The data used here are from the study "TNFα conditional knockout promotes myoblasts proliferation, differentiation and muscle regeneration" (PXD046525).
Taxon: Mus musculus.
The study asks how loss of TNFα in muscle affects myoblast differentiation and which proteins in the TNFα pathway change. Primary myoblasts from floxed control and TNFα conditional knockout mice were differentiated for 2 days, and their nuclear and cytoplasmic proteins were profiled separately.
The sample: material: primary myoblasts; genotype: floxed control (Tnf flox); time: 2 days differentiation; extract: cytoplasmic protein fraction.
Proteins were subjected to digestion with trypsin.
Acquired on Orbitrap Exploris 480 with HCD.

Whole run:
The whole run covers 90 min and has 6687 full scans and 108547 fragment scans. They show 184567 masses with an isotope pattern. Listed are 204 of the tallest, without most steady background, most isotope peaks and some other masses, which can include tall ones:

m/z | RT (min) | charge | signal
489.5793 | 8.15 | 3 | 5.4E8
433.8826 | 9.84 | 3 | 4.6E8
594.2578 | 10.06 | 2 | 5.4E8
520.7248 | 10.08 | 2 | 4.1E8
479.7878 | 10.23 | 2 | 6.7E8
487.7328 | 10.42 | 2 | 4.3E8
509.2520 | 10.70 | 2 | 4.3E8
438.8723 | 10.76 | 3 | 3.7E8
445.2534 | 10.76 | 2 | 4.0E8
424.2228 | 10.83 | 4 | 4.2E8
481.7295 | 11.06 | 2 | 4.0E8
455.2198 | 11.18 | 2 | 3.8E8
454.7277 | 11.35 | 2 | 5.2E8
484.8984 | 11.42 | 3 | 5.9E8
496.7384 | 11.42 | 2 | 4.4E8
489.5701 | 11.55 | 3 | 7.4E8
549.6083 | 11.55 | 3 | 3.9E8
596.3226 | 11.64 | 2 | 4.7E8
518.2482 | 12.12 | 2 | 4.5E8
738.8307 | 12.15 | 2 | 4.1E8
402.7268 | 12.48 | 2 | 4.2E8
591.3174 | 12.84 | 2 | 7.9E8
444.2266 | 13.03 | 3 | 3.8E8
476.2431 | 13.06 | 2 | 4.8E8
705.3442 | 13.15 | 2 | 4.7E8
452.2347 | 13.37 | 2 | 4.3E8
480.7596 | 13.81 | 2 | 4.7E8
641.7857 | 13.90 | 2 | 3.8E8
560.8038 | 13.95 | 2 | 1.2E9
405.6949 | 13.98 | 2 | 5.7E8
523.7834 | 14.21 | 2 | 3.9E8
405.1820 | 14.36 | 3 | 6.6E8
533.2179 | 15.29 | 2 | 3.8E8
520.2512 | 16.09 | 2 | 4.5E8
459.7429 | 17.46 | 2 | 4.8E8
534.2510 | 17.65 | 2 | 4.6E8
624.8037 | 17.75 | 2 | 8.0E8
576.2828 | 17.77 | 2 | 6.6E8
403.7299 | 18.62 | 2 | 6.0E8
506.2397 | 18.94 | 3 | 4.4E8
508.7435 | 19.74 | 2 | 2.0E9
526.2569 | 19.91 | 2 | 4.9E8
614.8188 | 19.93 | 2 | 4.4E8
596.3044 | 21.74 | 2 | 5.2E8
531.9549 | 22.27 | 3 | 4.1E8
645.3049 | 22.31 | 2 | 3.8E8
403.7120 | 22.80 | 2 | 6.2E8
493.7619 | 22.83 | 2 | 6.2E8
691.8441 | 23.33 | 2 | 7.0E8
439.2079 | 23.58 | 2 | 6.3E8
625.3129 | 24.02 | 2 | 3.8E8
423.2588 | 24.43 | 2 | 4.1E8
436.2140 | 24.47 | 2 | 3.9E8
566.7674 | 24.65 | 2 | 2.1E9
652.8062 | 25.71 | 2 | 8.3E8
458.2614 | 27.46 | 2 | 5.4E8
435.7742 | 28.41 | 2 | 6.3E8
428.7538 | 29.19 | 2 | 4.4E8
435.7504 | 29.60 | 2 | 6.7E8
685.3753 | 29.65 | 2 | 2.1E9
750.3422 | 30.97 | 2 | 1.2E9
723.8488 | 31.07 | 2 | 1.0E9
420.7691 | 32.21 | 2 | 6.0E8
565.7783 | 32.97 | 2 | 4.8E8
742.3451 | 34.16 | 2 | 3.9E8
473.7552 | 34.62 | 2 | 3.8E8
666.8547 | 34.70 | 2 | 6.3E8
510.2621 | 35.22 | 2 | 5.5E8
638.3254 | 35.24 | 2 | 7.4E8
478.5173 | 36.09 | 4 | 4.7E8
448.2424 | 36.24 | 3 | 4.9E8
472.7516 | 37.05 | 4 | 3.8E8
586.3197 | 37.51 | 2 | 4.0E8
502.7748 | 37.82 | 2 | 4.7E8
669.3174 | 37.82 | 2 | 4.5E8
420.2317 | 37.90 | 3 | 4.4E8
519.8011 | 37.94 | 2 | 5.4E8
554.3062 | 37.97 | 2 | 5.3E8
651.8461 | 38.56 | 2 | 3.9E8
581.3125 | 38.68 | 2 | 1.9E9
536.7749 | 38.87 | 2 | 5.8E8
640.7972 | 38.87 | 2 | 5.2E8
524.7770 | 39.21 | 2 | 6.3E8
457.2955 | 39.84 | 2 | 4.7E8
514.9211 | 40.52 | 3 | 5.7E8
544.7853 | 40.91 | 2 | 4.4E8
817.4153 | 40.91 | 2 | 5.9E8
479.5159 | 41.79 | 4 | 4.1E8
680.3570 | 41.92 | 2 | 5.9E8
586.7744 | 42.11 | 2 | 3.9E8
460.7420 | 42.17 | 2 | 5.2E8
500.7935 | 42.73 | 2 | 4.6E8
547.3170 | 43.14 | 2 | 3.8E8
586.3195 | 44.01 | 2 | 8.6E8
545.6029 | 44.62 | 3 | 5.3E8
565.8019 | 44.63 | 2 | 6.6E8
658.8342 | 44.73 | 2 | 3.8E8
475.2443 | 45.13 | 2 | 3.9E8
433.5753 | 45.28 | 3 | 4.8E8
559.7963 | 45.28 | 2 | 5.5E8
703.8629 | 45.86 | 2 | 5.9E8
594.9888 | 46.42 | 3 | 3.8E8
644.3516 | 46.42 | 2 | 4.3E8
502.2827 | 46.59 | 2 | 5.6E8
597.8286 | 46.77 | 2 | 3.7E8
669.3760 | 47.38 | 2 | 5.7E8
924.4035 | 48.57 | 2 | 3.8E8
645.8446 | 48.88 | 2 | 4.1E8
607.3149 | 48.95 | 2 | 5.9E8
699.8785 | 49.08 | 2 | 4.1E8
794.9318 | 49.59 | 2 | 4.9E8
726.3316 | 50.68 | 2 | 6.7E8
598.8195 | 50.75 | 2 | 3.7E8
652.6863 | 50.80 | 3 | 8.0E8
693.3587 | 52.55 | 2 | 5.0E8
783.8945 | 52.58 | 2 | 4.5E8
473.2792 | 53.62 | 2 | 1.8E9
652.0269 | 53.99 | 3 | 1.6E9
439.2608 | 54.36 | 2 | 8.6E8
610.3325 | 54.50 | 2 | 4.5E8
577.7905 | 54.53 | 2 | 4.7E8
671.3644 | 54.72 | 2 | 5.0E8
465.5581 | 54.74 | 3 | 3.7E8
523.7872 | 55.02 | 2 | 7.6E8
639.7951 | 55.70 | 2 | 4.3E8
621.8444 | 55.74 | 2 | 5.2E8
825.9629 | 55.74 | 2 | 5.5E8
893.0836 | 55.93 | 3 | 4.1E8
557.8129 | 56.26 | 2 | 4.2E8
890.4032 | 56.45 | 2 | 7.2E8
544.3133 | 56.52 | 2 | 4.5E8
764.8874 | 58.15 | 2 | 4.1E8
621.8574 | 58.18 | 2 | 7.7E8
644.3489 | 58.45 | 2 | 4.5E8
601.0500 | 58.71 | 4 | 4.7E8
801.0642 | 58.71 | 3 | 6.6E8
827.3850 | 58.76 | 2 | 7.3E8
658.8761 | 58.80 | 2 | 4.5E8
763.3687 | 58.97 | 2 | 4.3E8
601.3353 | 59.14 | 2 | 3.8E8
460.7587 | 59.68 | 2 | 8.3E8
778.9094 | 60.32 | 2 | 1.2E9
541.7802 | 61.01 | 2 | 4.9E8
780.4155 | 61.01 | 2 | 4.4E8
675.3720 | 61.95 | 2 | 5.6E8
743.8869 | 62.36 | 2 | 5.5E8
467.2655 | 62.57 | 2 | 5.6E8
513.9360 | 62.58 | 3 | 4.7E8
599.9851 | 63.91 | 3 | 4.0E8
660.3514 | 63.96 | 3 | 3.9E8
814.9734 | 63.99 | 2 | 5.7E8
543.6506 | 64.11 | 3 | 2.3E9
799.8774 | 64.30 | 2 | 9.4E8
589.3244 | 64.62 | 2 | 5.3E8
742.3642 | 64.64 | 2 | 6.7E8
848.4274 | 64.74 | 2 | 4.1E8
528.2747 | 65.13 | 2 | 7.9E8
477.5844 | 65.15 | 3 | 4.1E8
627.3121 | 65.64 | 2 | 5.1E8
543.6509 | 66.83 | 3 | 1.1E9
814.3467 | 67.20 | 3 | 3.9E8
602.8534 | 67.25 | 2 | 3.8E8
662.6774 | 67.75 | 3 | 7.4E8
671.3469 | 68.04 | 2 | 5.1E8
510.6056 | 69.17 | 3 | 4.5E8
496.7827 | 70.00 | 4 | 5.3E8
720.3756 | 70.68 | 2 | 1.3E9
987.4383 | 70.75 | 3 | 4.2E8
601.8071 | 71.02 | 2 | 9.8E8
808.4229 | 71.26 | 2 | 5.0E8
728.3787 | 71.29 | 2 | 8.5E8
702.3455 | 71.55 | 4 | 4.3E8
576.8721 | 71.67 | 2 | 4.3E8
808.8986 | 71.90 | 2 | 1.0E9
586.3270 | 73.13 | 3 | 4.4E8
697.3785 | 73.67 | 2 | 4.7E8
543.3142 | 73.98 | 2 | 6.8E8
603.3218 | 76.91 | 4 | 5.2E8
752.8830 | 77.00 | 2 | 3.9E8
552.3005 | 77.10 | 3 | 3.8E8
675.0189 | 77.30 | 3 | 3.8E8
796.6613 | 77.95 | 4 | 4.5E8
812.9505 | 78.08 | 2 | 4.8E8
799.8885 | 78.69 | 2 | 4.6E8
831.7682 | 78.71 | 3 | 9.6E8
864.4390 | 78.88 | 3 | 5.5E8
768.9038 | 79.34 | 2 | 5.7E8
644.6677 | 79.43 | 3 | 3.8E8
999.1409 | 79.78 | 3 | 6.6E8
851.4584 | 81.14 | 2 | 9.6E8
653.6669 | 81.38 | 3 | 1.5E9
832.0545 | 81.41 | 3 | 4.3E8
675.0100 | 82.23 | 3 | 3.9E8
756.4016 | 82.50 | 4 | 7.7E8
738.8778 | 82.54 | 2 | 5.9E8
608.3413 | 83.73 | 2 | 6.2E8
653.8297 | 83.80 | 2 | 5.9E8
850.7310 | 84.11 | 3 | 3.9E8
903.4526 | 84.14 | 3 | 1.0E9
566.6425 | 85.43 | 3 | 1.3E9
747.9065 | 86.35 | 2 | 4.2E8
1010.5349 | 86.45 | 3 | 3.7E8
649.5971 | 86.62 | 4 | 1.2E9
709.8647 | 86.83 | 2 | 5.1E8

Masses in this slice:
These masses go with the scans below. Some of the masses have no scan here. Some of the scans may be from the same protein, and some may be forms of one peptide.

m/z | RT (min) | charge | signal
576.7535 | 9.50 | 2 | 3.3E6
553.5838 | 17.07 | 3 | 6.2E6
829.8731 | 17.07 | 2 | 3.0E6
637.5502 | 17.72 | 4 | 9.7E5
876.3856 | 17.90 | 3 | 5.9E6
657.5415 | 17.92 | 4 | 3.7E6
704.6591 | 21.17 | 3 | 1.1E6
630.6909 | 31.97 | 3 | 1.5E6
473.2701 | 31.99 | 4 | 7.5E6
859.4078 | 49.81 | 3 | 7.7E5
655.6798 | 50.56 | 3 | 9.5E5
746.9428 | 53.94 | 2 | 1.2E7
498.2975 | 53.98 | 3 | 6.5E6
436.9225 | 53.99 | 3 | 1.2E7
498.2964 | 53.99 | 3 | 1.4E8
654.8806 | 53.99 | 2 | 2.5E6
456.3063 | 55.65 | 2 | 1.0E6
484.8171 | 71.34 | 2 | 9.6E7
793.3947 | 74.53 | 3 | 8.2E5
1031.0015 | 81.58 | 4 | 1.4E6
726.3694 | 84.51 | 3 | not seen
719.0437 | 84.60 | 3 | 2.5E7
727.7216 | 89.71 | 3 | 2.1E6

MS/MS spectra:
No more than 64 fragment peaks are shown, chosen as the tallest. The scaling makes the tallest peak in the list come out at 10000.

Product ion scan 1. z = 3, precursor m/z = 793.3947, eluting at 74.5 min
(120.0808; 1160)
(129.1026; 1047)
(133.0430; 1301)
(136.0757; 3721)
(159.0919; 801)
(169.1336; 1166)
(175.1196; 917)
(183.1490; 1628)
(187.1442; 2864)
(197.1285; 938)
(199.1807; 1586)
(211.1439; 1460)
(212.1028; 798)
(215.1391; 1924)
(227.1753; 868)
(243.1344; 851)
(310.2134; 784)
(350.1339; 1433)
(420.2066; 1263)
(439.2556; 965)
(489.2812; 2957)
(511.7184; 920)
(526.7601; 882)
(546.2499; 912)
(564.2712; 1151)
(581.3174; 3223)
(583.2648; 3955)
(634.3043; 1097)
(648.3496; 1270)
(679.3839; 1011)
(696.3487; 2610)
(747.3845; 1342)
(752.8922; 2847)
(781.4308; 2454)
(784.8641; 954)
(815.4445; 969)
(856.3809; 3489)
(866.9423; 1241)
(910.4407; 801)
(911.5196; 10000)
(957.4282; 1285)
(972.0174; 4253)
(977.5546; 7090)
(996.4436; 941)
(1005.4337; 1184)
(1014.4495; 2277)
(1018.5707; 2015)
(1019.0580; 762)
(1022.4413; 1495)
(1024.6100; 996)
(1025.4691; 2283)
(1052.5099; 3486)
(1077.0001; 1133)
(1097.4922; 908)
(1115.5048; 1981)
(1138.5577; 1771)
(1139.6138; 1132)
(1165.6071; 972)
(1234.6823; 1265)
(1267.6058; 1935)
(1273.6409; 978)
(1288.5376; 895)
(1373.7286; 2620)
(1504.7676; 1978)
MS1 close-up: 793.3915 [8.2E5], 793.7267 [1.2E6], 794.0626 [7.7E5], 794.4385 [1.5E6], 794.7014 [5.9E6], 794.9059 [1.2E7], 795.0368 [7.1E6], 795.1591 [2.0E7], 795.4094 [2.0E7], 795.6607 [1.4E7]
Labelled peaks:
| m/z | ion |
|---|---|
| 175.1196 | y1 +R |
| 581.3174 | y5 |
| 781.4308 | y7 +SL |
| 977.5546 | y9 +PV |
| 489.2812 | y9 2+ |
| 1234.6823 | y12 +SGL |
| 227.1753 | b2 +IL |
| 1288.5376 | b11 |
| 199.1807 | a2 |
| 310.2134 | internal LPV |
| 133.0430 | imm C(cam) |
| 136.0757 | imm Y |
Shortlist: {"ILGDC(cam)YYC(cam)VSGLPVSLPTHAR": "90%"}
Protein: Adenylate cyclase type 7 (Adcy7, P51829)

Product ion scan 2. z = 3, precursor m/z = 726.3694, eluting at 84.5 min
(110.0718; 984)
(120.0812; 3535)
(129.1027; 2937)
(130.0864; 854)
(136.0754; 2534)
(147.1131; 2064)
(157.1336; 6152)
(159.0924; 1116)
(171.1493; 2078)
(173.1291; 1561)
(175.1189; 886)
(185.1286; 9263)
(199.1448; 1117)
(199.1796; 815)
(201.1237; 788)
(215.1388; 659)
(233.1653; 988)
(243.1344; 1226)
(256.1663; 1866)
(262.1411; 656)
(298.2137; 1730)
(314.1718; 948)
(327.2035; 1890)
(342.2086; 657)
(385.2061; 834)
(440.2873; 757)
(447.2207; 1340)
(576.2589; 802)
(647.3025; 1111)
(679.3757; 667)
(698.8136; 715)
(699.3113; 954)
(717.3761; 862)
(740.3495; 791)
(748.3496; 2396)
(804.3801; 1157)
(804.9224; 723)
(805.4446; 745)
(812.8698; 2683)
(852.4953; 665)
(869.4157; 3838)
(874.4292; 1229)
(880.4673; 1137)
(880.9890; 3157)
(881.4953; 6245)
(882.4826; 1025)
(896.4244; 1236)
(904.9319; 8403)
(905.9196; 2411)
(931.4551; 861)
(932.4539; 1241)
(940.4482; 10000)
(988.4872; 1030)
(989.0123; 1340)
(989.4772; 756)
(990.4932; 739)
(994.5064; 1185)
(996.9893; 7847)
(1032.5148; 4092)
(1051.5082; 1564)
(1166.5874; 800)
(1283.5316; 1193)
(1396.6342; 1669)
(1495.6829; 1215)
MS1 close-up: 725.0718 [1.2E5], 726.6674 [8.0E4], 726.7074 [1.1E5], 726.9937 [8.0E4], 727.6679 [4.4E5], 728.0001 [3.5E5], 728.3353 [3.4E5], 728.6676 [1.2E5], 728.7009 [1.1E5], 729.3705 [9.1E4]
Labelled peaks:
| m/z | ion |
|---|---|
| 147.1131 | y1 +K |
| 262.1411 | y2 +D |
| 447.2207 | y4 +NA |
| 576.2589 | y5 +E |
| 647.3025 | y6 +A |
| 874.4292 | y8 +NL |
| 1283.5316 | y11 +E(na)EE |
| 1396.6342 | y12 +L |
| 698.8136 | y12 2+ |
| 1495.6829 | y13 +V |
| 748.3496 | y13 2+ |
| 812.8698 | y14 2+ +E |
| 869.4157 | y15 2+ +L |
| 904.9319 | y16 2+ +A |
| 940.4482 | y17 2+ +A |
| 996.9893 | y18 2+ +I |
| 1032.5148 | y19 2+ +A |
| 185.1286 | b2 +IA |
| 298.2137 | b3 +I |
| 440.2873 | b5 +AA |
| 129.1027 | y1-H2O |
| 130.0864 | y1-NH3 |
| 896.4244 | y16-NH3 2+ |
| 931.4551 | y17-H2O 2+ |
| 988.4872 | y18-NH3 2+ |
| 157.1336 | a2 |
| 215.1388 | internal LE-CO |
| 243.1344 | internal LE |
| 256.1663 | internal AIA |
| 314.1718 | internal ALE |
| 327.2035 | internal AIAA |
| 385.2061 | internal AALE |
| 699.3113 | y12 2+ isotope |
Shortlist: {"IAIAALEVLEEENLAENADK with a sodium ion in place of a proton (+21.982 Da) (unlocalised)": "90%"}
Protein: Ornithine aminotransferase, mitochondrial (Oat, P29758)

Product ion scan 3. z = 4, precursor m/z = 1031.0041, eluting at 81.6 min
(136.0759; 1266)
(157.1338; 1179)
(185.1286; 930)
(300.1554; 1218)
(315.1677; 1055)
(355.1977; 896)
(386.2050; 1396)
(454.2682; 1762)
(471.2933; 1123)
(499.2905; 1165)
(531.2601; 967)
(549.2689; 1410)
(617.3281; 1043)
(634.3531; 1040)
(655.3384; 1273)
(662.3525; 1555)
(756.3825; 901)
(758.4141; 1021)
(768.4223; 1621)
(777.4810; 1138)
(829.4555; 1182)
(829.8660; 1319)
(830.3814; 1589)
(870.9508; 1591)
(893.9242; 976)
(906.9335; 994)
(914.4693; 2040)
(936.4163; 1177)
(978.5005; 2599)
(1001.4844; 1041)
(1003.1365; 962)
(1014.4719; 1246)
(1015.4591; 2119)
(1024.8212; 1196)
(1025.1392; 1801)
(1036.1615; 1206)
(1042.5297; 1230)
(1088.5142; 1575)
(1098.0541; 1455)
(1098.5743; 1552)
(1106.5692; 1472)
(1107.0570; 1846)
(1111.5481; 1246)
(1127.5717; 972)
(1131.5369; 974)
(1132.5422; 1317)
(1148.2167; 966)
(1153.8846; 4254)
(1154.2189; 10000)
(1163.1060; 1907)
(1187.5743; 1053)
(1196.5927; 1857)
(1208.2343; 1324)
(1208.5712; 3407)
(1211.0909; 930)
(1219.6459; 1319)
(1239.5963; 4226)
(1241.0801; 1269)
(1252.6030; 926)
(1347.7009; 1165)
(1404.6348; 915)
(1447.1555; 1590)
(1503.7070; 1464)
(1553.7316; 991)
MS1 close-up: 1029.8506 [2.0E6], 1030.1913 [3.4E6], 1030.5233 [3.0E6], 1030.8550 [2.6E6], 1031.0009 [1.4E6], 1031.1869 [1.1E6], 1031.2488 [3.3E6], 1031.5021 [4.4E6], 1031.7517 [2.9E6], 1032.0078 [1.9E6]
Labelled peaks:
| m/z | ion |
|---|---|
| 830.3814 | y8 |
| 829.8660 | y16 2+ |
| 893.9242 | y17 2+ +K |
| 1187.5743 | y22 2+ |
| 1447.1555 | y26 2+ |
| 1503.7070 | y27 2+ +L |
| 1088.5142 | y30 3+ +SAV |
| 1153.8846 | y32 3+ +PV |
| 1208.2343 | y33 3+ +Y |
| 185.1286 | b2 +AL |
| 386.2050 | b5 +SGG |
| 499.2905 | b6 +L |
| 662.3525 | b7 +Y |
| 157.1338 | a2 |
| 471.2933 | a6 |
| 634.3531 | a7 |
| 315.1677 | internal LSGG |
| 355.1977 | internal PVSA |
| 454.2682 | internal PVSAV |
| 136.0759 | imm Y |
| 1154.2189 | y32 3+ isotope |
| 1208.5712 | y33 3+ isotope |
Shortlist: {"ALSGGLYPVSAVLC(cam)DDEIM(ox)LTIKPGEHGSTYGGNPLGC(cam)R": "90%"}
Protein: Ornithine aminotransferase, mitochondrial (Oat, P29758)

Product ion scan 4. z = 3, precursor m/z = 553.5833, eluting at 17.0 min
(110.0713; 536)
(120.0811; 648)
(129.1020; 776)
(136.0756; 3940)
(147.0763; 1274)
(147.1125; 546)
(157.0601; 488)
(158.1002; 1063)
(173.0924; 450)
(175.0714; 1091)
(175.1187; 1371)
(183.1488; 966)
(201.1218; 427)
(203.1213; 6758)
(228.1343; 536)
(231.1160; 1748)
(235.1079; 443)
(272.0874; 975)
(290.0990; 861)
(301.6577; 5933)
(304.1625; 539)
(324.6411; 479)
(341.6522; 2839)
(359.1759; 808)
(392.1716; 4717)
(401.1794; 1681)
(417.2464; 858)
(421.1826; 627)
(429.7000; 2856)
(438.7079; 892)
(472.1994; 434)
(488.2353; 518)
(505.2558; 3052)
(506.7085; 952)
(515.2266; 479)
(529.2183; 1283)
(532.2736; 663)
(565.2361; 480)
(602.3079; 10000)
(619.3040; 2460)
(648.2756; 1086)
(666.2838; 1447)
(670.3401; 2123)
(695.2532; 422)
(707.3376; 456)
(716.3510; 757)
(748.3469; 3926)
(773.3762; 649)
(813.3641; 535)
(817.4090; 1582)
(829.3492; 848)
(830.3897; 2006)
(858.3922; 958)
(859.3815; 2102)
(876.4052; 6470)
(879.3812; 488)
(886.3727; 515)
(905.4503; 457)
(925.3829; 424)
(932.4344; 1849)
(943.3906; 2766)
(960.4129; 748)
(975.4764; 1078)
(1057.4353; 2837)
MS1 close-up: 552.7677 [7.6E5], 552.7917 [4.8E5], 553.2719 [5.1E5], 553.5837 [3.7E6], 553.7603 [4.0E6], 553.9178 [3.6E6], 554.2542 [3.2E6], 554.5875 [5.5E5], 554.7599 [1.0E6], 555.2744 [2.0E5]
Labelled peaks:
| m/z | ion |
|---|---|
| 175.1187 | y1 +R |
| 392.1716 | y3 +GC(cam) |
| 505.2558 | y4 +L |
| 602.3079 | y5 +P |
| 301.6577 | y5 2+ |
| 716.3510 | y6 +N |
| 773.3762 | y7 +G |
| 830.3897 | y8 +G |
| 421.1826 | b4 |
| 565.2361 | b6 +GS |
| 666.2838 | b7 +T |
| 829.3492 | b8 +Y |
| 886.3727 | b9 +G |
| 943.3906 | b10 +G |
| 472.1994 | b10 2+ |
| 1057.4353 | b11 +N |
| 529.2183 | b11 2+ |
| 813.3641 | y8-NH3 |
| 648.2756 | b7-H2O |
| 324.6411 | b7-H2O 2+ |
| 925.3829 | b10-H2O |
| 110.0713 | imm H |
| 136.0756 | imm Y |
Shortlist: {"PGEHGSTYGGNPLGC(cam)R": "99%"}
Protein: Ornithine aminotransferase, mitochondrial (Oat, P29758)

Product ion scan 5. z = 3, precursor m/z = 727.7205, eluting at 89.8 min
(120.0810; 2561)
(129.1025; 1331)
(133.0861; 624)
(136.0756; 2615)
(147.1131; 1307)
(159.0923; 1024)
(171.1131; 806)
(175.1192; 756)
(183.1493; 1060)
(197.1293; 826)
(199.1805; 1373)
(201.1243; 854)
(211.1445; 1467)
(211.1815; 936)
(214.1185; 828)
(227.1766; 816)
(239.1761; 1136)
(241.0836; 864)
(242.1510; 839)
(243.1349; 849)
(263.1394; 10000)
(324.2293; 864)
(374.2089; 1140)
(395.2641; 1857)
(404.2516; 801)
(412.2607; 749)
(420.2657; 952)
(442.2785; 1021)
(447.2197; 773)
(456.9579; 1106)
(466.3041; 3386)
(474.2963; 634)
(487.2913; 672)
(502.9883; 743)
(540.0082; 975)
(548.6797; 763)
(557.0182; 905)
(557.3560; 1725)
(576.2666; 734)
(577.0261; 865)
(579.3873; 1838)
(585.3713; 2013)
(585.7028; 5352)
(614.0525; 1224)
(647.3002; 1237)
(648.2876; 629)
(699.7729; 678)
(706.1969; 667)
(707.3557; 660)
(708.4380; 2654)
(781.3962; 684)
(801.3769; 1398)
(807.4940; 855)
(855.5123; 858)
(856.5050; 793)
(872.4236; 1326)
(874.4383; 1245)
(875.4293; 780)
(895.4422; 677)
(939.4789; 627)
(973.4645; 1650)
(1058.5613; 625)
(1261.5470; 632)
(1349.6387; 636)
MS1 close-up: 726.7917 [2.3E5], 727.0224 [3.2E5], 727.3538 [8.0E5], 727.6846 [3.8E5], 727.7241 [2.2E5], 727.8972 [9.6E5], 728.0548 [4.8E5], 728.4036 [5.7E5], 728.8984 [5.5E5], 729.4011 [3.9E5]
Relative to scan 2, the neutral mass is about 4.05 Da heavier. The peaks in common include that scan's y1, y4, y5, y6 and y8.
Labelled peaks:
| m/z | ion |
|---|---|
| 147.1131 | y1 +K |
| 447.2197 | y4 +NAD |
| 576.2666 | y5 +E |
| 647.3002 | y6 +A |
| 874.4383 | y8 +NL |
| 1261.5470 | y11 +EEE |
| 211.1445 | b2 +(+26)-IA |
| 324.2293 | b3 +I |
| 395.2641 | b4 +A |
| 466.3041 | b5 +A |
| 579.3873 | b6 +L |
| 708.4380 | b7 +E |
| 807.4940 | b8 +V |
| 129.1025 | y1-H2O |
| 183.1493 | a2 |
Shortlist: {"(+26)-IAIAALEVLEEENLAENADK": "85%"}
Protein: Ornithine aminotransferase, mitochondrial (Oat, P29758)

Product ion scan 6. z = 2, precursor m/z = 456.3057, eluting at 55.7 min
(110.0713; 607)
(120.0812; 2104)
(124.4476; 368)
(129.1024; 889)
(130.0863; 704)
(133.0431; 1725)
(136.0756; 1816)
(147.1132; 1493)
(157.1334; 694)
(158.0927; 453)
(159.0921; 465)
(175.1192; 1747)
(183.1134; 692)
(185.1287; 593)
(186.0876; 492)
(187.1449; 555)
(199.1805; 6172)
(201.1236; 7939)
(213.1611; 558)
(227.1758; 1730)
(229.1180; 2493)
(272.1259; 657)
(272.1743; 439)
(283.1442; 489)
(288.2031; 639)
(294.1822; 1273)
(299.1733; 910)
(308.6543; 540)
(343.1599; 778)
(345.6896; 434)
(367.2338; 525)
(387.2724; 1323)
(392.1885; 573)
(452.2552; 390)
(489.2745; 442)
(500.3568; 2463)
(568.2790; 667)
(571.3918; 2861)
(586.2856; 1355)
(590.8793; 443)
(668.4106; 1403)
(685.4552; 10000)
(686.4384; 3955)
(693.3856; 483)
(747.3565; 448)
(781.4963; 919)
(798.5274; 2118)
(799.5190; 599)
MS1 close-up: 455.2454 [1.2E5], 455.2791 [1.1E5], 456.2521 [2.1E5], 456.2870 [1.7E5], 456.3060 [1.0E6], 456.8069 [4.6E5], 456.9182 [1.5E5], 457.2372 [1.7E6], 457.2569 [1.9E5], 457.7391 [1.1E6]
Labelled peaks:
| m/z | ion |
|---|---|
| 175.1192 | y1 +R |
| 288.2031 | y2 +I |
| 387.2724 | y3 +V |
| 500.3568 | y4 +I |
| 571.3918 | y5 +A |
| 798.5274 | y7 +LN |
| 227.1758 | b2 +LL |
| 158.0927 | y1-NH3 |
| 668.4106 | y6-NH3 |
| 781.4963 | y7-NH3 |
| 199.1805 | a2 |
| 299.1733 | internal LNA |
Shortlist: {"LLNAIVIR": "99%"}
Protein: Ornithine aminotransferase, mitochondrial (Oat, P29758)

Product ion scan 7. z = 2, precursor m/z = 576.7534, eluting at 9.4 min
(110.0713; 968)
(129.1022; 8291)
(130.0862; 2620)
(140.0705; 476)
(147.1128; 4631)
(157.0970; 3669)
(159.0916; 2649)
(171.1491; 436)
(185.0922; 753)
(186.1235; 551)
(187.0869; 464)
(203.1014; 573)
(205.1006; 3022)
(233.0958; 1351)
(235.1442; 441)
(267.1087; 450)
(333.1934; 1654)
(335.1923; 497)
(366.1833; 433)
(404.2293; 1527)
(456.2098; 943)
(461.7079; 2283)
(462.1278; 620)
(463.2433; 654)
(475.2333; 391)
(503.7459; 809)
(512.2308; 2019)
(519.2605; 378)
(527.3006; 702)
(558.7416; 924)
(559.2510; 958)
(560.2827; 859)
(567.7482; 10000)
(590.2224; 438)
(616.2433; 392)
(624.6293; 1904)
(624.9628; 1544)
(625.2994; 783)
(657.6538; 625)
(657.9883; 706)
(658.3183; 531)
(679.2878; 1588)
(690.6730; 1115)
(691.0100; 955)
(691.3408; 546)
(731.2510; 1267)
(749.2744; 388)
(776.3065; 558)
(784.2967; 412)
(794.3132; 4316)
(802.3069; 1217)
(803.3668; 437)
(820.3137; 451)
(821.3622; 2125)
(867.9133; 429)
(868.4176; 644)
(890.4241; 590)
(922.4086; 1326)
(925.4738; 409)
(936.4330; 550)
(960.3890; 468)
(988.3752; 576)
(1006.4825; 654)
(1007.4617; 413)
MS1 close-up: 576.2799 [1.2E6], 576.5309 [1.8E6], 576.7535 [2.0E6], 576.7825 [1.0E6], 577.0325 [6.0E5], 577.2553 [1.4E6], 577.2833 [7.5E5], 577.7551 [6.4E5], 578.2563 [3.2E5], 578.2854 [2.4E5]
Labelled peaks:
| m/z | ion |
|---|---|
| 147.1128 | y1 +K |
| 333.1934 | y2 +W |
| 404.2293 | y3 +A |
| 519.2605 | y4 +D |
| 679.2878 | y5 +C(cam) |
| 794.3132 | y6 +D |
| 922.4086 | y7 +K |
| 461.7079 | y7 2+ |
| 512.2308 | y8 2+ +T |
| 749.2744 | b6 |
| 820.3137 | b7 +A |
| 129.1022 | y1-H2O |
| 130.0862 | y1-NH3 |
| 776.3065 | y6-H2O |
| 456.2098 | b4-H2O |
| 616.2433 | b5-H2O |
| 802.3069 | b7-H2O |
| 988.3752 | b8-H2O |
| 203.1014 | a2 |
| 567.7482 | precursor-H2O 2+ |
| 462.1278 | internal DC(cam)DA |
| 159.0916 | imm W |
Shortlist: {"ETKDC(cam)DAWK": "99%"}
Protein: Ornithine aminotransferase, mitochondrial (Oat, P29758)

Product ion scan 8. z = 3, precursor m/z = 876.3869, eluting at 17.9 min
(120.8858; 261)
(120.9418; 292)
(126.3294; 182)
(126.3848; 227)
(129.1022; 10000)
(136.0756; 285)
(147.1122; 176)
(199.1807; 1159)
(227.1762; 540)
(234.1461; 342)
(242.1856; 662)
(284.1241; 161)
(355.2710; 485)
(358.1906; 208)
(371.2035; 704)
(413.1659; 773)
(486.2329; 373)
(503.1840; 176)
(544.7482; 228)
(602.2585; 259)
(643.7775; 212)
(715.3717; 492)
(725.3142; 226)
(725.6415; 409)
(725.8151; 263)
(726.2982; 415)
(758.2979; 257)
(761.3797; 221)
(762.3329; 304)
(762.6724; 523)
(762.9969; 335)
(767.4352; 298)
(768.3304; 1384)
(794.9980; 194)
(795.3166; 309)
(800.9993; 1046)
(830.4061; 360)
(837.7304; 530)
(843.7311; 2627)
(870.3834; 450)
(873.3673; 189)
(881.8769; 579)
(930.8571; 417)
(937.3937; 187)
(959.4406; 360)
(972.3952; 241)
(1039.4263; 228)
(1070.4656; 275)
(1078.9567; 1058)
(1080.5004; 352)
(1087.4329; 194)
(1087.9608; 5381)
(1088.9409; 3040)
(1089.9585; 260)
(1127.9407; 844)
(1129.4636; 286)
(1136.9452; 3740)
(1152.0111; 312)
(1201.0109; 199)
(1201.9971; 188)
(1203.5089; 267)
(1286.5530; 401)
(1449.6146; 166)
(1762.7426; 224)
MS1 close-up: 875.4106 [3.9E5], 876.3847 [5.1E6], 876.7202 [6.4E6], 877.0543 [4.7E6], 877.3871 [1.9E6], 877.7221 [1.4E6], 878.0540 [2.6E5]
Labelled peaks:
| m/z | ion |
|---|---|
| 147.1122 | y1 +K |
| 234.1461 | y2 +S |
| 371.2035 | y3 +H |
| 486.2329 | y4 +D |
| 715.3717 | y6 +TK |
| 358.1906 | y6 2+ |
| 830.4061 | y7 +D |
| 959.4406 | y8 +E |
| 544.7482 | y9 2+ +E |
| 1203.5089 | y10 +D |
| 602.2585 | y10 2+ |
| 930.8571 | y15 2+ |
| 1136.9452 | y19 2+ |
| 758.2979 | y19 3+ |
| 1201.0109 | y20 2+ +K |
| 800.9993 | y20 3+ |
| 227.1762 | b2 +LL |
| 355.2710 | b3 +K |
| 767.4352 | b7 |
| 129.1022 | y1-H2O |
| 1070.4656 | y9-H2O |
| 1286.5530 | y11-H3PO4 |
| 643.7775 | y11-H3PO4 2+ |
| 1449.6146 | y12-H3PO4 |
| 725.3142 | y12-H3PO4 2+ |
| 1762.7426 | y15-H3PO4 |
| 881.8769 | y15-H3PO4 2+ |
| 1039.4263 | y18-H3PO4 2+ |
| 1087.9608 | y19-H3PO4 2+ |
| 1127.9407 | y19-H2O 2+ |
| 1152.0111 | y20-H3PO4 2+ |
| 199.1807 | a2 |
| 843.7311 | precursor-H3PO4 3+ |
| 870.3834 | precursor-H2O 3+ |
| 242.1856 | internal LK |
| 284.1241 | internal PGE |
| 413.1659 | internal PGEE |
| 136.0756 | imm Y |
| 725.8151 | y12-H3PO4 2+ isotope |
Shortlist: {"LLKPGEEPSEYT(ph)DEEDTKDHSK": "98%"}
Protein: Membrane-associated progesterone receptor component 2 (Pgrmc2, Q80UU9)

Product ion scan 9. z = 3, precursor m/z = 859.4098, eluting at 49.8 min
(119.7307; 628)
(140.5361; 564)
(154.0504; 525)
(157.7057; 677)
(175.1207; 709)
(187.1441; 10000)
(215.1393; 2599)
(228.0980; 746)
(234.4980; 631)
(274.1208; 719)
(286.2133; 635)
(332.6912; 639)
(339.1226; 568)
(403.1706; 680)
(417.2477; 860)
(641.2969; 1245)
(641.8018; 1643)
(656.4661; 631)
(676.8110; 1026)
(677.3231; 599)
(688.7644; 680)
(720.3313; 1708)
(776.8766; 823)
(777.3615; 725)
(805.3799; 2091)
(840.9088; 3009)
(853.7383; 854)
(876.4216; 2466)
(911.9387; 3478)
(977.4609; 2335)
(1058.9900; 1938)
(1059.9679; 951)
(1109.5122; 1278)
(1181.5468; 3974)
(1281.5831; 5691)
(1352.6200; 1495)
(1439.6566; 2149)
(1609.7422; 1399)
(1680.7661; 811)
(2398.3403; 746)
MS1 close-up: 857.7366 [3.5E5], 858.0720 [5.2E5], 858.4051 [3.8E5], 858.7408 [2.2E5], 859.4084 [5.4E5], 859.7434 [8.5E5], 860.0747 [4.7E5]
Labelled peaks:
| m/z | ion |
|---|---|
| 175.1207 | y1 +R |
| 417.2477 | y3 +LE |
| 1281.5831 | y11 |
| 641.2969 | y11 2+ |
| 1352.6200 | y12 +A |
| 676.8110 | y12 2+ |
| 1439.6566 | y13 +S |
| 720.3313 | y13 2+ |
| 776.8766 | y14 2+ +L |
| 1609.7422 | y15 +G |
| 805.3799 | y15 2+ |
| 840.9088 | y16 2+ +A |
| 876.4216 | y17 2+ +A |
| 911.9387 | y18 2+ +A |
| 977.4609 | y19 2+ +M |
| 1058.9900 | y20 2+ +Y |
| 1109.5122 | y21 2+ +T |
| 1181.5468 | y23 2+ +GS |
| 215.1393 | b2 +TI |
| 187.1441 | a2 |
| 853.7383 | precursor-NH3 3+ |
| 274.1208 | internal MAA |
| 641.8018 | y11 2+ isotope |
Shortlist: {"TIGSTYMAAAGLSAPSGHENQDLER": "99%"}
Protein: Adenylate cyclase type 7 (Adcy7, P51829)

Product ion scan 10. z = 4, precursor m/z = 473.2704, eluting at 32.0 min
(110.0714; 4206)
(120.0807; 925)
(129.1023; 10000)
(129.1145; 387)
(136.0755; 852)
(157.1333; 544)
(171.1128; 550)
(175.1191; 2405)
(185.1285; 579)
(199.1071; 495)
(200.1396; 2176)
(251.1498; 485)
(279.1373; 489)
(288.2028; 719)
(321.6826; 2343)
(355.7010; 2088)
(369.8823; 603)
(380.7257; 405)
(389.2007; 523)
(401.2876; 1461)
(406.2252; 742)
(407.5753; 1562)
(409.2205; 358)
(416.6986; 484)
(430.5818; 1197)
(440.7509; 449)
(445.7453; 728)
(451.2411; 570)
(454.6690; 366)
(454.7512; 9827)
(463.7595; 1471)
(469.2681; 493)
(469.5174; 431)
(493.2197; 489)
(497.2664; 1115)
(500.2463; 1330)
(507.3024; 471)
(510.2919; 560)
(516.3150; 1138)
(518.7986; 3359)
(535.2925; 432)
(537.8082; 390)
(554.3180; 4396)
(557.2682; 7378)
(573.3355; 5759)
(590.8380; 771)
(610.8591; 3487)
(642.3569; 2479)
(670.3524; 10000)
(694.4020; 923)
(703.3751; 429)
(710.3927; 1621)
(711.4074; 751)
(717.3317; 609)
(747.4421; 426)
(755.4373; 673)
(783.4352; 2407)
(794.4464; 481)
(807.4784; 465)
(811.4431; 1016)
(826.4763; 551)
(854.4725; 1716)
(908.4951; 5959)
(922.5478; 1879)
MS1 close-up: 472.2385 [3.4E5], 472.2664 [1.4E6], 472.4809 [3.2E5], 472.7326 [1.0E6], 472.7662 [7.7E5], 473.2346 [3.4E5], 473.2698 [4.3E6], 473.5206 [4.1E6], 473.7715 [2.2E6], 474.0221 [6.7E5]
Labelled peaks:
| m/z | ion |
|---|---|
| 175.1191 | y1 +R |
| 288.2028 | y2 +I |
| 401.2876 | y3 +I |
| 516.3150 | y4 +D |
| 573.3355 | y5 +G |
| 710.3927 | y6 +H |
| 355.7010 | y6 2+ |
| 811.4431 | y7 +T |
| 406.2252 | y7 2+ |
| 908.4951 | y8 +P |
| 454.7512 | y8 2+ |
| 518.7986 | y9 2+ +K |
| 554.3180 | y10 2+ +A |
| 369.8823 | y10 3+ |
| 610.8591 | y11 2+ +L |
| 407.5753 | y11 3+ |
| 500.2463 | b4 |
| 557.2682 | b5 +G |
| 279.1373 | b5 2+ |
| 670.3524 | b6 +L |
| 783.4352 | b7 +L |
| 854.4725 | b8 +A |
| 590.8380 | b11 2+ +KPT |
| 497.2664 | b14 3+ +HGD |
| 445.7453 | y8-H2O 2+ |
| 642.3569 | a6 |
| 755.4373 | a7 |
| 826.4763 | a8 |
| 157.1333 | internal LA-CO |
| 171.1128 | internal GL |
| 185.1285 | internal LA |
| 199.1071 | internal PT |
| 200.1396 | internal AK |
| 110.0714 | imm H |
| 129.1145 | imm R |
Shortlist: {"LRDN(deam)GLLAKPTHGDIIR": "95%"}
Protein: Ornithine aminotransferase, mitochondrial (Oat, P29758)

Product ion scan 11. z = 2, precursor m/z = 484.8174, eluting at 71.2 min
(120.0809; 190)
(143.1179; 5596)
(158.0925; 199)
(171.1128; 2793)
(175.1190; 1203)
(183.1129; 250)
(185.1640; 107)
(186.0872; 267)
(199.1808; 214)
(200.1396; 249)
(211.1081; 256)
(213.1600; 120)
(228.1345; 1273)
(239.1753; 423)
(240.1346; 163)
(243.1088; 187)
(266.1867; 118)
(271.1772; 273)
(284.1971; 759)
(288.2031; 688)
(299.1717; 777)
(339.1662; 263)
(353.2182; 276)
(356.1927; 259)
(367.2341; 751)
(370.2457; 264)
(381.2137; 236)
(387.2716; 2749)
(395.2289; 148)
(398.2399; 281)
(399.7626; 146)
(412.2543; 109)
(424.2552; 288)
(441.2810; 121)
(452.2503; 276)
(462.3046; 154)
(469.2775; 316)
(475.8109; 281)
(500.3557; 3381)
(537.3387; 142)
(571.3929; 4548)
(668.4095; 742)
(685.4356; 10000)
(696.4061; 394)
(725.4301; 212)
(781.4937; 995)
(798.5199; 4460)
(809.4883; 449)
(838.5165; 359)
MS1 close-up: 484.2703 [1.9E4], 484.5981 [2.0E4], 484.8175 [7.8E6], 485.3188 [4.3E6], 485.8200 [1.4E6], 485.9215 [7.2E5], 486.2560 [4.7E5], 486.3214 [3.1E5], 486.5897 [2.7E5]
Relative to scan 6, this peptide measures about 57.02 Da heavier. Recurring here: that scan's y1, y2, y3, y4, y5 and y7. Moved by the same mass: that scan's b2 to 284.1971 (b3 here).
Labelled peaks:
| m/z | ion |
|---|---|
| 175.1190 | y1 +R |
| 288.2031 | y2 +I |
| 387.2716 | y3 +V |
| 500.3557 | y4 +I |
| 571.3929 | y5 +A |
| 685.4356 | y6 +N |
| 798.5199 | y7 +L |
| 399.7626 | y7 2+ |
| 171.1128 | b2 +GL |
| 284.1971 | b3 +L |
| 398.2399 | b4 +N |
| 469.2775 | b5 +A |
| 158.0925 | y1-NH3 |
| 271.1772 | y2-NH3 |
| 370.2457 | y3-NH3 |
| 668.4095 | y6-NH3 |
| 781.4937 | y7-NH3 |
| 266.1867 | b3-H2O |
| 381.2137 | b4-NH3 |
| 452.2503 | b5-NH3 |
| 143.1179 | a2 |
| 441.2810 | a5 |
| 475.8109 | precursor-H2O 2+ |
| 185.1640 | internal IV-CO |
| 186.0872 | internal NA |
| 200.1396 | internal LN-CO |
| 213.1600 | internal IV |
| 228.1345 | internal LN |
| 299.1717 | internal LNA |
| 412.2543 | internal LLNA |
Shortlist: {"GLLNAIVIR": "99%"}
Protein: Ornithine aminotransferase, mitochondrial (Oat, P29758)

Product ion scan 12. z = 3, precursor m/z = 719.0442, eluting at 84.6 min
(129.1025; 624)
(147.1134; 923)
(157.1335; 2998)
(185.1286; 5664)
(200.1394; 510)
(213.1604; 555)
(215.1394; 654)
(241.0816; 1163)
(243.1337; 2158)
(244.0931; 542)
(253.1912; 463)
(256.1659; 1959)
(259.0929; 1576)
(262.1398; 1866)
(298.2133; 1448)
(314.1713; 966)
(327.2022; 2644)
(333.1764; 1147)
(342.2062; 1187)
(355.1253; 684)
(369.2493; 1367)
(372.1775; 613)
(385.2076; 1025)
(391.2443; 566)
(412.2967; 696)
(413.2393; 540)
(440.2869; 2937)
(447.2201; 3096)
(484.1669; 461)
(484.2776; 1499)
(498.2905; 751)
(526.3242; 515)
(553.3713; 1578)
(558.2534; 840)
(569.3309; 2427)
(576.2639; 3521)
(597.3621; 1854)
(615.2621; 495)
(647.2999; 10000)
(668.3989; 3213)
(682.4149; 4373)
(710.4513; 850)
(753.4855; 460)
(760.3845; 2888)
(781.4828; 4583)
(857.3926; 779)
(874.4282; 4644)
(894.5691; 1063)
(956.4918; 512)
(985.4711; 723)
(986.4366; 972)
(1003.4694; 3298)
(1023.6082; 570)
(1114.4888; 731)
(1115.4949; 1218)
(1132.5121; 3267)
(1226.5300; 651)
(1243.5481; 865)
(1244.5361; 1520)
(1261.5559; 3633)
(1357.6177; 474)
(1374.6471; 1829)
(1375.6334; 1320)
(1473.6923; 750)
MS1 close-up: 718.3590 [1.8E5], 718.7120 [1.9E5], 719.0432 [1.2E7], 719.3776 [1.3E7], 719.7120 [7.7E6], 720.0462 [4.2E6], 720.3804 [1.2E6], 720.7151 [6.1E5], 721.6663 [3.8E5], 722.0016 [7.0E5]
Compared with scan 2, this peptide measures about 21.98 Da lighter. Recurring here: that scan's b3, b5, y1, y2, y4, y5, y6 and y8. Moved by the same mass: scan 2's y11 to 1261.5559, y12 to 1374.6471.
Labelled peaks:
| m/z | ion |
|---|---|
| 147.1134 | y1 +K |
| 262.1398 | y2 +D |
| 333.1764 | y3 +A |
| 447.2201 | y4 +N |
| 576.2639 | y5 +E |
| 647.2999 | y6 +A |
| 760.3845 | y7 +L |
| 874.4282 | y8 +N |
| 1003.4694 | y9 +E |
| 1132.5121 | y10 +E |
| 1261.5559 | y11 +E |
| 1374.6471 | y12 +L |
| 185.1286 | b2 +IA |
| 298.2133 | b3 +I |
| 369.2493 | b4 +A |
| 440.2869 | b5 +A |
| 553.3713 | b6 +L |
| 682.4149 | b7 +E |
| 781.4828 | b8 +V |
| 894.5691 | b9 +L |
| 1023.6082 | b10 +E |
| 129.1025 | y1-H2O |
| 558.2534 | y5-H2O |
| 857.3926 | y8-NH3 |
| 986.4366 | y9-NH3 |
| 1115.4949 | y10-NH3 |
| 1243.5481 | y11-H2O |
| 1244.5361 | y11-NH3 |
| 1357.6177 | y12-NH3 |
| 157.1335 | a2 |
| 753.4855 | a8 |
| 213.1604 | internal VL |
| 215.1394 | internal LE-CO |
| 241.0816 | internal EE-H2O |
| 243.1337 | internal LE |
| 244.0931 | internal EN |
| 256.1659 | internal AIA |
| 259.0929 | internal EE |
| 314.1713 | internal ALE |
| 327.2022 | internal AIAA |
| 372.1775 | internal LEE |
| 385.2076 | internal AALE |
| 413.2393 | internal ALEV |
Shortlist: {"IAIAALEVLEEENLAENADK": "99%"}
Protein: Ornithine aminotransferase, mitochondrial (Oat, P29758)

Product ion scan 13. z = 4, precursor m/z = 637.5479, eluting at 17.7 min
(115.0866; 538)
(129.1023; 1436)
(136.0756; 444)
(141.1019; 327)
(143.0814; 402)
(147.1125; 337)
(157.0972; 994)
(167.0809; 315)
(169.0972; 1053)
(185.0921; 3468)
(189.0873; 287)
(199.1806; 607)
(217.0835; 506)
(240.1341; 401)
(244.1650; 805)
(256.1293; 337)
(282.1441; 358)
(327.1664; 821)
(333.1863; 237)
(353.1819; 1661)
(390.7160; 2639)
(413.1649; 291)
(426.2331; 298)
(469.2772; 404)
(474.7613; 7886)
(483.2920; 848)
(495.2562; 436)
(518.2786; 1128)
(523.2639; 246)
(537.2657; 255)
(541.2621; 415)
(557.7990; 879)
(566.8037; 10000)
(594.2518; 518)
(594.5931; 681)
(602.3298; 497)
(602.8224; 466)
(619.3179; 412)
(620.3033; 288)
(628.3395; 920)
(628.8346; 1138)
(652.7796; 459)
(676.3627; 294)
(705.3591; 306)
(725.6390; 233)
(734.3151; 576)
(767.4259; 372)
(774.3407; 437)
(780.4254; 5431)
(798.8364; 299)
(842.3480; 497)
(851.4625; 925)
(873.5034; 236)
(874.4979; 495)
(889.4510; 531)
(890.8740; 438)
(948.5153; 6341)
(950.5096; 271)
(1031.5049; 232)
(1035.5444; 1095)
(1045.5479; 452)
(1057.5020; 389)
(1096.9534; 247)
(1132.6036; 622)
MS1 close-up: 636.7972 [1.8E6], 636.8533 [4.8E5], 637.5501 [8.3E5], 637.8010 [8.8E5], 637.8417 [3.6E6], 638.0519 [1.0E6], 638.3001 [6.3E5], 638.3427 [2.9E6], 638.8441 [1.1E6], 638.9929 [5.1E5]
Compared with scan 8, the neutral mass is about 79.98 Da lighter. Recurring here: that scan's b7 and y1. Moved by the same mass, divided by the ion's charge: that scan's y15 2+ to 890.8740, y19 2+ to 1096.9534, y20 3+ to 774.3407.
Labelled peaks:
| m/z | ion |
|---|---|
| 147.1125 | y1 +K |
| 652.7796 | y11 2+ |
| 734.3151 | y12 2+ +Y |
| 798.8364 | y13 2+ +E |
| 842.3480 | y14 2+ +S |
| 890.8740 | y15 2+ +P |
| 594.2518 | y15 3+ |
| 1096.9534 | y19 2+ |
| 774.3407 | y20 3+ +K |
| 767.4259 | b7 |
| 129.1023 | y1-H2O |
| 199.1806 | a2 |
| 136.0756 | imm Y |
Shortlist: {"LLKPGEEPSEYTDEEDTKDHSK": "90%"}
Protein: Membrane-associated progesterone receptor component 2 (Pgrmc2, Q80UU9)
Looks chimeric with: AAPSPAPAEPAAPK (2+, m/z 637.84): b2 143.0814, b3 240.1341, y2 244.1650, b4 327.1664, y5 483.2920, b6 495.2562, y8 780.4254, y9 851.4625, y10 948.5153, b12 1031.5049, y11 1035.5444

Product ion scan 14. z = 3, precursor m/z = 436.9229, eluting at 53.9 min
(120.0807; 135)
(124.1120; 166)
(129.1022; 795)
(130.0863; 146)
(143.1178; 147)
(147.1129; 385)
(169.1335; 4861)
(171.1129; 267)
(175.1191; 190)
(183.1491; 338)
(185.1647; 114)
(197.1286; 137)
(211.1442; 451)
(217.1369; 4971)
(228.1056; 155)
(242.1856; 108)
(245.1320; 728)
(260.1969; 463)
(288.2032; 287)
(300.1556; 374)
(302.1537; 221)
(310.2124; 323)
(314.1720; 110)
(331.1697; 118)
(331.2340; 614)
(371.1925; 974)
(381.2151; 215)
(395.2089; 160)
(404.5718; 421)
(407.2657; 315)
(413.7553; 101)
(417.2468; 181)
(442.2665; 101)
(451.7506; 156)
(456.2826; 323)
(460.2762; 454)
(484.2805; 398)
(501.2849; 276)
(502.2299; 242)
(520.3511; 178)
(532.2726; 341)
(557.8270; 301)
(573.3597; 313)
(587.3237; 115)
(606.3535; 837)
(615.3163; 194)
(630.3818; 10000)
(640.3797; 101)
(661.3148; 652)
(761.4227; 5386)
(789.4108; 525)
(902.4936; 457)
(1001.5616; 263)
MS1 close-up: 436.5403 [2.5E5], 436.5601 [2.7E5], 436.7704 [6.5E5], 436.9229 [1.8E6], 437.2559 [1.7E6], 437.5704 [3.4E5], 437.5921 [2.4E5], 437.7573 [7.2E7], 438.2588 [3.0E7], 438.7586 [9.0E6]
Labelled peaks:
| m/z | ion |
|---|---|
| 175.1191 | y1 +R |
| 288.2032 | y2 +I |
| 417.2468 | y3 +E |
| 532.2726 | y4 +D |
| 661.3148 | y5 +E |
| 789.4108 | y6 +K |
| 395.2089 | y6 2+ |
| 902.4936 | y7 +I |
| 451.7506 | y7 2+ |
| 1001.5616 | y8 +V |
| 501.2849 | y8 2+ |
| 557.8270 | y9 2+ +L |
| 606.3535 | y10 2+ +P |
| 404.5718 | y10 3+ |
| 407.2657 | b4 |
| 520.3511 | b5 +I |
Shortlist: {"PPLVIKEDEIR": "90%"}
Protein: Ornithine aminotransferase, mitochondrial (Oat, P29758)

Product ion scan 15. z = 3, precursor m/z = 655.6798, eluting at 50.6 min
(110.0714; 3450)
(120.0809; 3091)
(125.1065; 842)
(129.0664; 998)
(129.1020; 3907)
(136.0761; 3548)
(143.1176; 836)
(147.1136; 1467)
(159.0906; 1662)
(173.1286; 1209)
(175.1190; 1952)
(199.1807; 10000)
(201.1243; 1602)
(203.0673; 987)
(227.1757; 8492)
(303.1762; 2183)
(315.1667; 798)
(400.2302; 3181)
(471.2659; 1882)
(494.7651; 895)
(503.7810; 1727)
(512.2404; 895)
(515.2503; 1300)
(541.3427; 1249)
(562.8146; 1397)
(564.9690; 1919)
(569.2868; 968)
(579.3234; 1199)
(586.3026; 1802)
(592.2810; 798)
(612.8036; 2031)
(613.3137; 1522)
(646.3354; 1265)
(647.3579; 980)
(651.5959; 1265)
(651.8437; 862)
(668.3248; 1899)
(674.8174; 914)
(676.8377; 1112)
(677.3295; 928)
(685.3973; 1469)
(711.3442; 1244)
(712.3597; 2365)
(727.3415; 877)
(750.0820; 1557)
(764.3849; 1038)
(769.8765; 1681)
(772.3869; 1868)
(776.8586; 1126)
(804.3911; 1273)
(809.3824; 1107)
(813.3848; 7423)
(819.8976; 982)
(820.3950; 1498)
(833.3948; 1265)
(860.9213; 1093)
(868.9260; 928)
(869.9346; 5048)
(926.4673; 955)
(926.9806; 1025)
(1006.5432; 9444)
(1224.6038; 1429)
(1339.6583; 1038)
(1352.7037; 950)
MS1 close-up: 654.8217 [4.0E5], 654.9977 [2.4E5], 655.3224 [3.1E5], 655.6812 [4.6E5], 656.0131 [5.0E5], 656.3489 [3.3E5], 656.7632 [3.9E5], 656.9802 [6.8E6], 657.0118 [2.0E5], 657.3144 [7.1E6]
Labelled peaks:
| m/z | ion |
|---|---|
| 175.1190 | y1 +R |
| 303.1762 | y3 +GA |
| 400.2302 | y4 +P |
| 471.2659 | y5 +A |
| 685.3973 | y7 +TL |
| 1006.5432 | y10 +PSH |
| 503.7810 | y10 2+ |
| 569.2868 | y11 2+ +M |
| 1224.6038 | y12 +S |
| 612.8036 | y12 2+ |
| 676.8377 | y13 2+ +Q |
| 712.3597 | y14 2+ +A |
| 769.8765 | y15 2+ +D |
| 813.3848 | y16 2+ +S |
| 869.9346 | y17 2+ +L |
| 926.4673 | y18 2+ +L |
| 227.1757 | b2 +LL |
| 494.7651 | y10-H2O 2+ |
| 668.3248 | y13-NH3 2+ |
| 804.3911 | y16-H2O 2+ |
| 860.9213 | y17-H2O 2+ |
| 199.1807 | a2 |
| 129.0664 | internal GA |
| 173.1286 | internal LS-CO |
| 201.1243 | internal LS |
| 203.0673 | internal SD |
| 110.0714 | imm H |
Shortlist: {"LLLSDAQSMPSHTLAPGAR": "99%"}
Protein: Adenylate cyclase type 7 (Adcy7, P51829)

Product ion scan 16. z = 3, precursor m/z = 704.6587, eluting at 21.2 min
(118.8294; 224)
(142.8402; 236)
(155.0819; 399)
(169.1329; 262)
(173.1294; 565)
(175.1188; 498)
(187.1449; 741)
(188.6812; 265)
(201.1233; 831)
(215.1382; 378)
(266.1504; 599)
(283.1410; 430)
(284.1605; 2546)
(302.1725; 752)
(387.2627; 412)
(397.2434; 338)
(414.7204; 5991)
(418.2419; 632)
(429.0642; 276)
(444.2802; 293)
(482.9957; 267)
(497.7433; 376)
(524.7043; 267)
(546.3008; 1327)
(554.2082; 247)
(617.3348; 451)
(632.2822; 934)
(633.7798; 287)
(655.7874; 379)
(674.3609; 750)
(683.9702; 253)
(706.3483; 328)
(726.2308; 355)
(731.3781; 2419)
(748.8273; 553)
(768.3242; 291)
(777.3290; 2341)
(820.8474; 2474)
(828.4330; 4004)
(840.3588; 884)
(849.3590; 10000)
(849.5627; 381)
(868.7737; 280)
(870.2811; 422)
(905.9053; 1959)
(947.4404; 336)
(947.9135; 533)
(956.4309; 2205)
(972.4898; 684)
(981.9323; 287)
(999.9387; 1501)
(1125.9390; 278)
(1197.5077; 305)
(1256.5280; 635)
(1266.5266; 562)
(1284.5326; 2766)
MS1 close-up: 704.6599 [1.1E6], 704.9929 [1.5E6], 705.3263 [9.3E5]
Labelled peaks:
| m/z | ion |
|---|---|
| 175.1188 | y1 +R |
| 418.2419 | y4 +TAA |
| 546.3008 | y6 +GA |
| 617.3348 | y7 +A |
| 674.3609 | y8 +G |
| 731.3781 | y9 +G |
| 828.4330 | y10 +P |
| 414.7204 | y10 2+ |
| 972.4898 | y12 +GS |
| 655.7874 | y16 2+ |
| 748.8273 | y18 2+ +GE |
| 777.3290 | y19 2+ +G |
| 820.8474 | y20 2+ +S |
| 849.3590 | y21 2+ +G |
| 905.9053 | y22 2+ +L |
| 956.4309 | y23 2+ +T |
| 999.9387 | y24 2+ +S |
| 201.1233 | b2 +LS |
| 302.1725 | b3 +T |
| 1197.5077 | b14 |
| 1284.5326 | b15 +S |
| 768.3242 | y19-H2O 2+ |
| 840.3588 | y21-H2O 2+ |
| 947.9135 | y23-NH3 2+ |
| 284.1605 | b3-H2O |
| 397.2434 | b4-H2O |
| 1266.5266 | b15-H2O |
| 173.1294 | a2 |
| 155.0819 | internal PG |
| 187.1449 | internal TL-CO |
| 215.1382 | internal TL |
| 283.1410 | internal PGGA |
Shortlist: {"LSTLGSGGESGGDGSPGGAGATAAR with a sodium ion in place of a proton (+21.982 Da); the site is not settled": "90%"}
Protein: Membrane-associated progesterone receptor component 2 (Pgrmc2, Q80UU9)

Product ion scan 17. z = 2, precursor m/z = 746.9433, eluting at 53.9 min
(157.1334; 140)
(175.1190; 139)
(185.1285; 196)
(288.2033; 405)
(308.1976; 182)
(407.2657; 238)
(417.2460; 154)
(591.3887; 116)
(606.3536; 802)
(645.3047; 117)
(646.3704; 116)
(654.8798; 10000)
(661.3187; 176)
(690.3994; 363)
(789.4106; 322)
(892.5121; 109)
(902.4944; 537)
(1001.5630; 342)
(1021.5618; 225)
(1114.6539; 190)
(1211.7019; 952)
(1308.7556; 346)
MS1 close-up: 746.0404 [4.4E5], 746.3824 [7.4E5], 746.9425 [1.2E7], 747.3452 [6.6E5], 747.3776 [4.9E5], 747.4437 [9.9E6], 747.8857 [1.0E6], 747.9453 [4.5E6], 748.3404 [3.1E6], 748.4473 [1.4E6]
Against scan 14, this peptide measures about 184.13 Da heavier. The peaks in common include scan 14's y1, y2, y3, y5, y6, y7, y8 and y10 2+. Moved by the same mass: that scan's b4 to 591.3887 (b6 here).
Labelled peaks:
| m/z | ion |
|---|---|
| 175.1190 | y1 +R |
| 288.2033 | y2 +I |
| 417.2460 | y3 +E |
| 661.3187 | y5 +ED |
| 789.4106 | y6 +K |
| 902.4944 | y7 +I |
| 1001.5630 | y8 +V |
| 1114.6539 | y9 +L |
| 1211.7019 | y10 +P |
| 606.3536 | y10 2+ |
| 1308.7556 | y11 +P |
| 654.8798 | y11 2+ |
| 690.3994 | y12 2+ +A |
| 185.1285 | b2 +LA |
| 591.3887 | b6 |
| 646.3704 | y11-NH3 2+ |
| 157.1334 | a2 |
| 308.1976 | internal PPL |
| 407.2657 | internal PPLV |
Shortlist: {"LAPPLVIKEDEIR": "99%"}
Protein: Ornithine aminotransferase, mitochondrial (Oat, P29758)

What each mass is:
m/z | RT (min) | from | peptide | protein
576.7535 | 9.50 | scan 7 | ETKDC(cam)DAWK | Oat
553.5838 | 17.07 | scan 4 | PGEHGSTYGGNPLGC(cam)R | Oat
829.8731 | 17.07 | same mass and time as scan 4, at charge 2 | PGEHGSTYGGNPLGC(cam)R | Oat
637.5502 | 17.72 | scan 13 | LLKPGEEPSEYTDEEDTKDHSK | Pgrmc2
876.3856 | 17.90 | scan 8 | LLKPGEEPSEYT(ph)DEEDTKDHSK | Pgrmc2
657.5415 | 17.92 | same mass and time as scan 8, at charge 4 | LLKPGEEPSEYT(ph)DEEDTKDHSK | Pgrmc2
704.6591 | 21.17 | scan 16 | LSTLGSGGESGGDGSPGGAGATAAR, carrying a sodium ion in place of a proton (+21.982 Da) at an undetermined site | Pgrmc2
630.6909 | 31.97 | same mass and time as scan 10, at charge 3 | LRDN(deam)GLLAKPTHGDIIR | Oat
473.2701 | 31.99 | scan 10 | LRDN(deam)GLLAKPTHGDIIR | Oat
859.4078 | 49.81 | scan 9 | TIGSTYMAAAGLSAPSGHENQDLER | Adcy7
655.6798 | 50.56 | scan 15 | LLLSDAQSMPSHTLAPGAR | Adcy7
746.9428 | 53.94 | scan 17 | LAPPLVIKEDEIR | Oat
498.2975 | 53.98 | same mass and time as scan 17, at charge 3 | LAPPLVIKEDEIR | Oat
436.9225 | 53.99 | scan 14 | PPLVIKEDEIR | Oat
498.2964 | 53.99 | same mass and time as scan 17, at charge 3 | LAPPLVIKEDEIR | Oat
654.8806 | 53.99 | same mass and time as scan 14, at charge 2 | PPLVIKEDEIR | Oat
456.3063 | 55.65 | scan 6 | LLNAIVIR | Oat
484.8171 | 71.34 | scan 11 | GLLNAIVIR | Oat
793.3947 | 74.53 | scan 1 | ILGDC(cam)YYC(cam)VSGLPVSLPTHAR | Adcy7
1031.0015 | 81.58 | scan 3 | ALSGGLYPVSAVLC(cam)DDEIM(ox)LTIKPGEHGSTYGGNPLGC(cam)R | Oat
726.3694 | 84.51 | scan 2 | IAIAALEVLEEENLAENADK + a sodium ion in place of a proton (+21.982 Da) (site open) | Oat
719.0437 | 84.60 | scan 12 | IAIAALEVLEEENLAENADK | Oat
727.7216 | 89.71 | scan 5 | (+26)-IAIAALEVLEEENLAENADK | Oat

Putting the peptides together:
- Scans 1, 9 and 15: 3 peptides of Adenylate cyclase type 7 (Adcy7, P51829). These scans cover residues 327-347, 783-801 and 951-975 of its 1099 residues.
- Scans 2, 3, 4, 5, 6, 7, 10, 11, 12, 14 and 17: 9 peptides of Ornithine aminotransferase, mitochondrial (Oat, P29758). These scans cover residues 293-351, 375-392 and 397-426 of its 439 residues.
- Scans 8, 13 and 16: 2 peptides of Membrane-associated progesterone receptor component 2 (Pgrmc2, Q80UU9). These scans cover residues 10-34 and 194-215 of its 217 residues.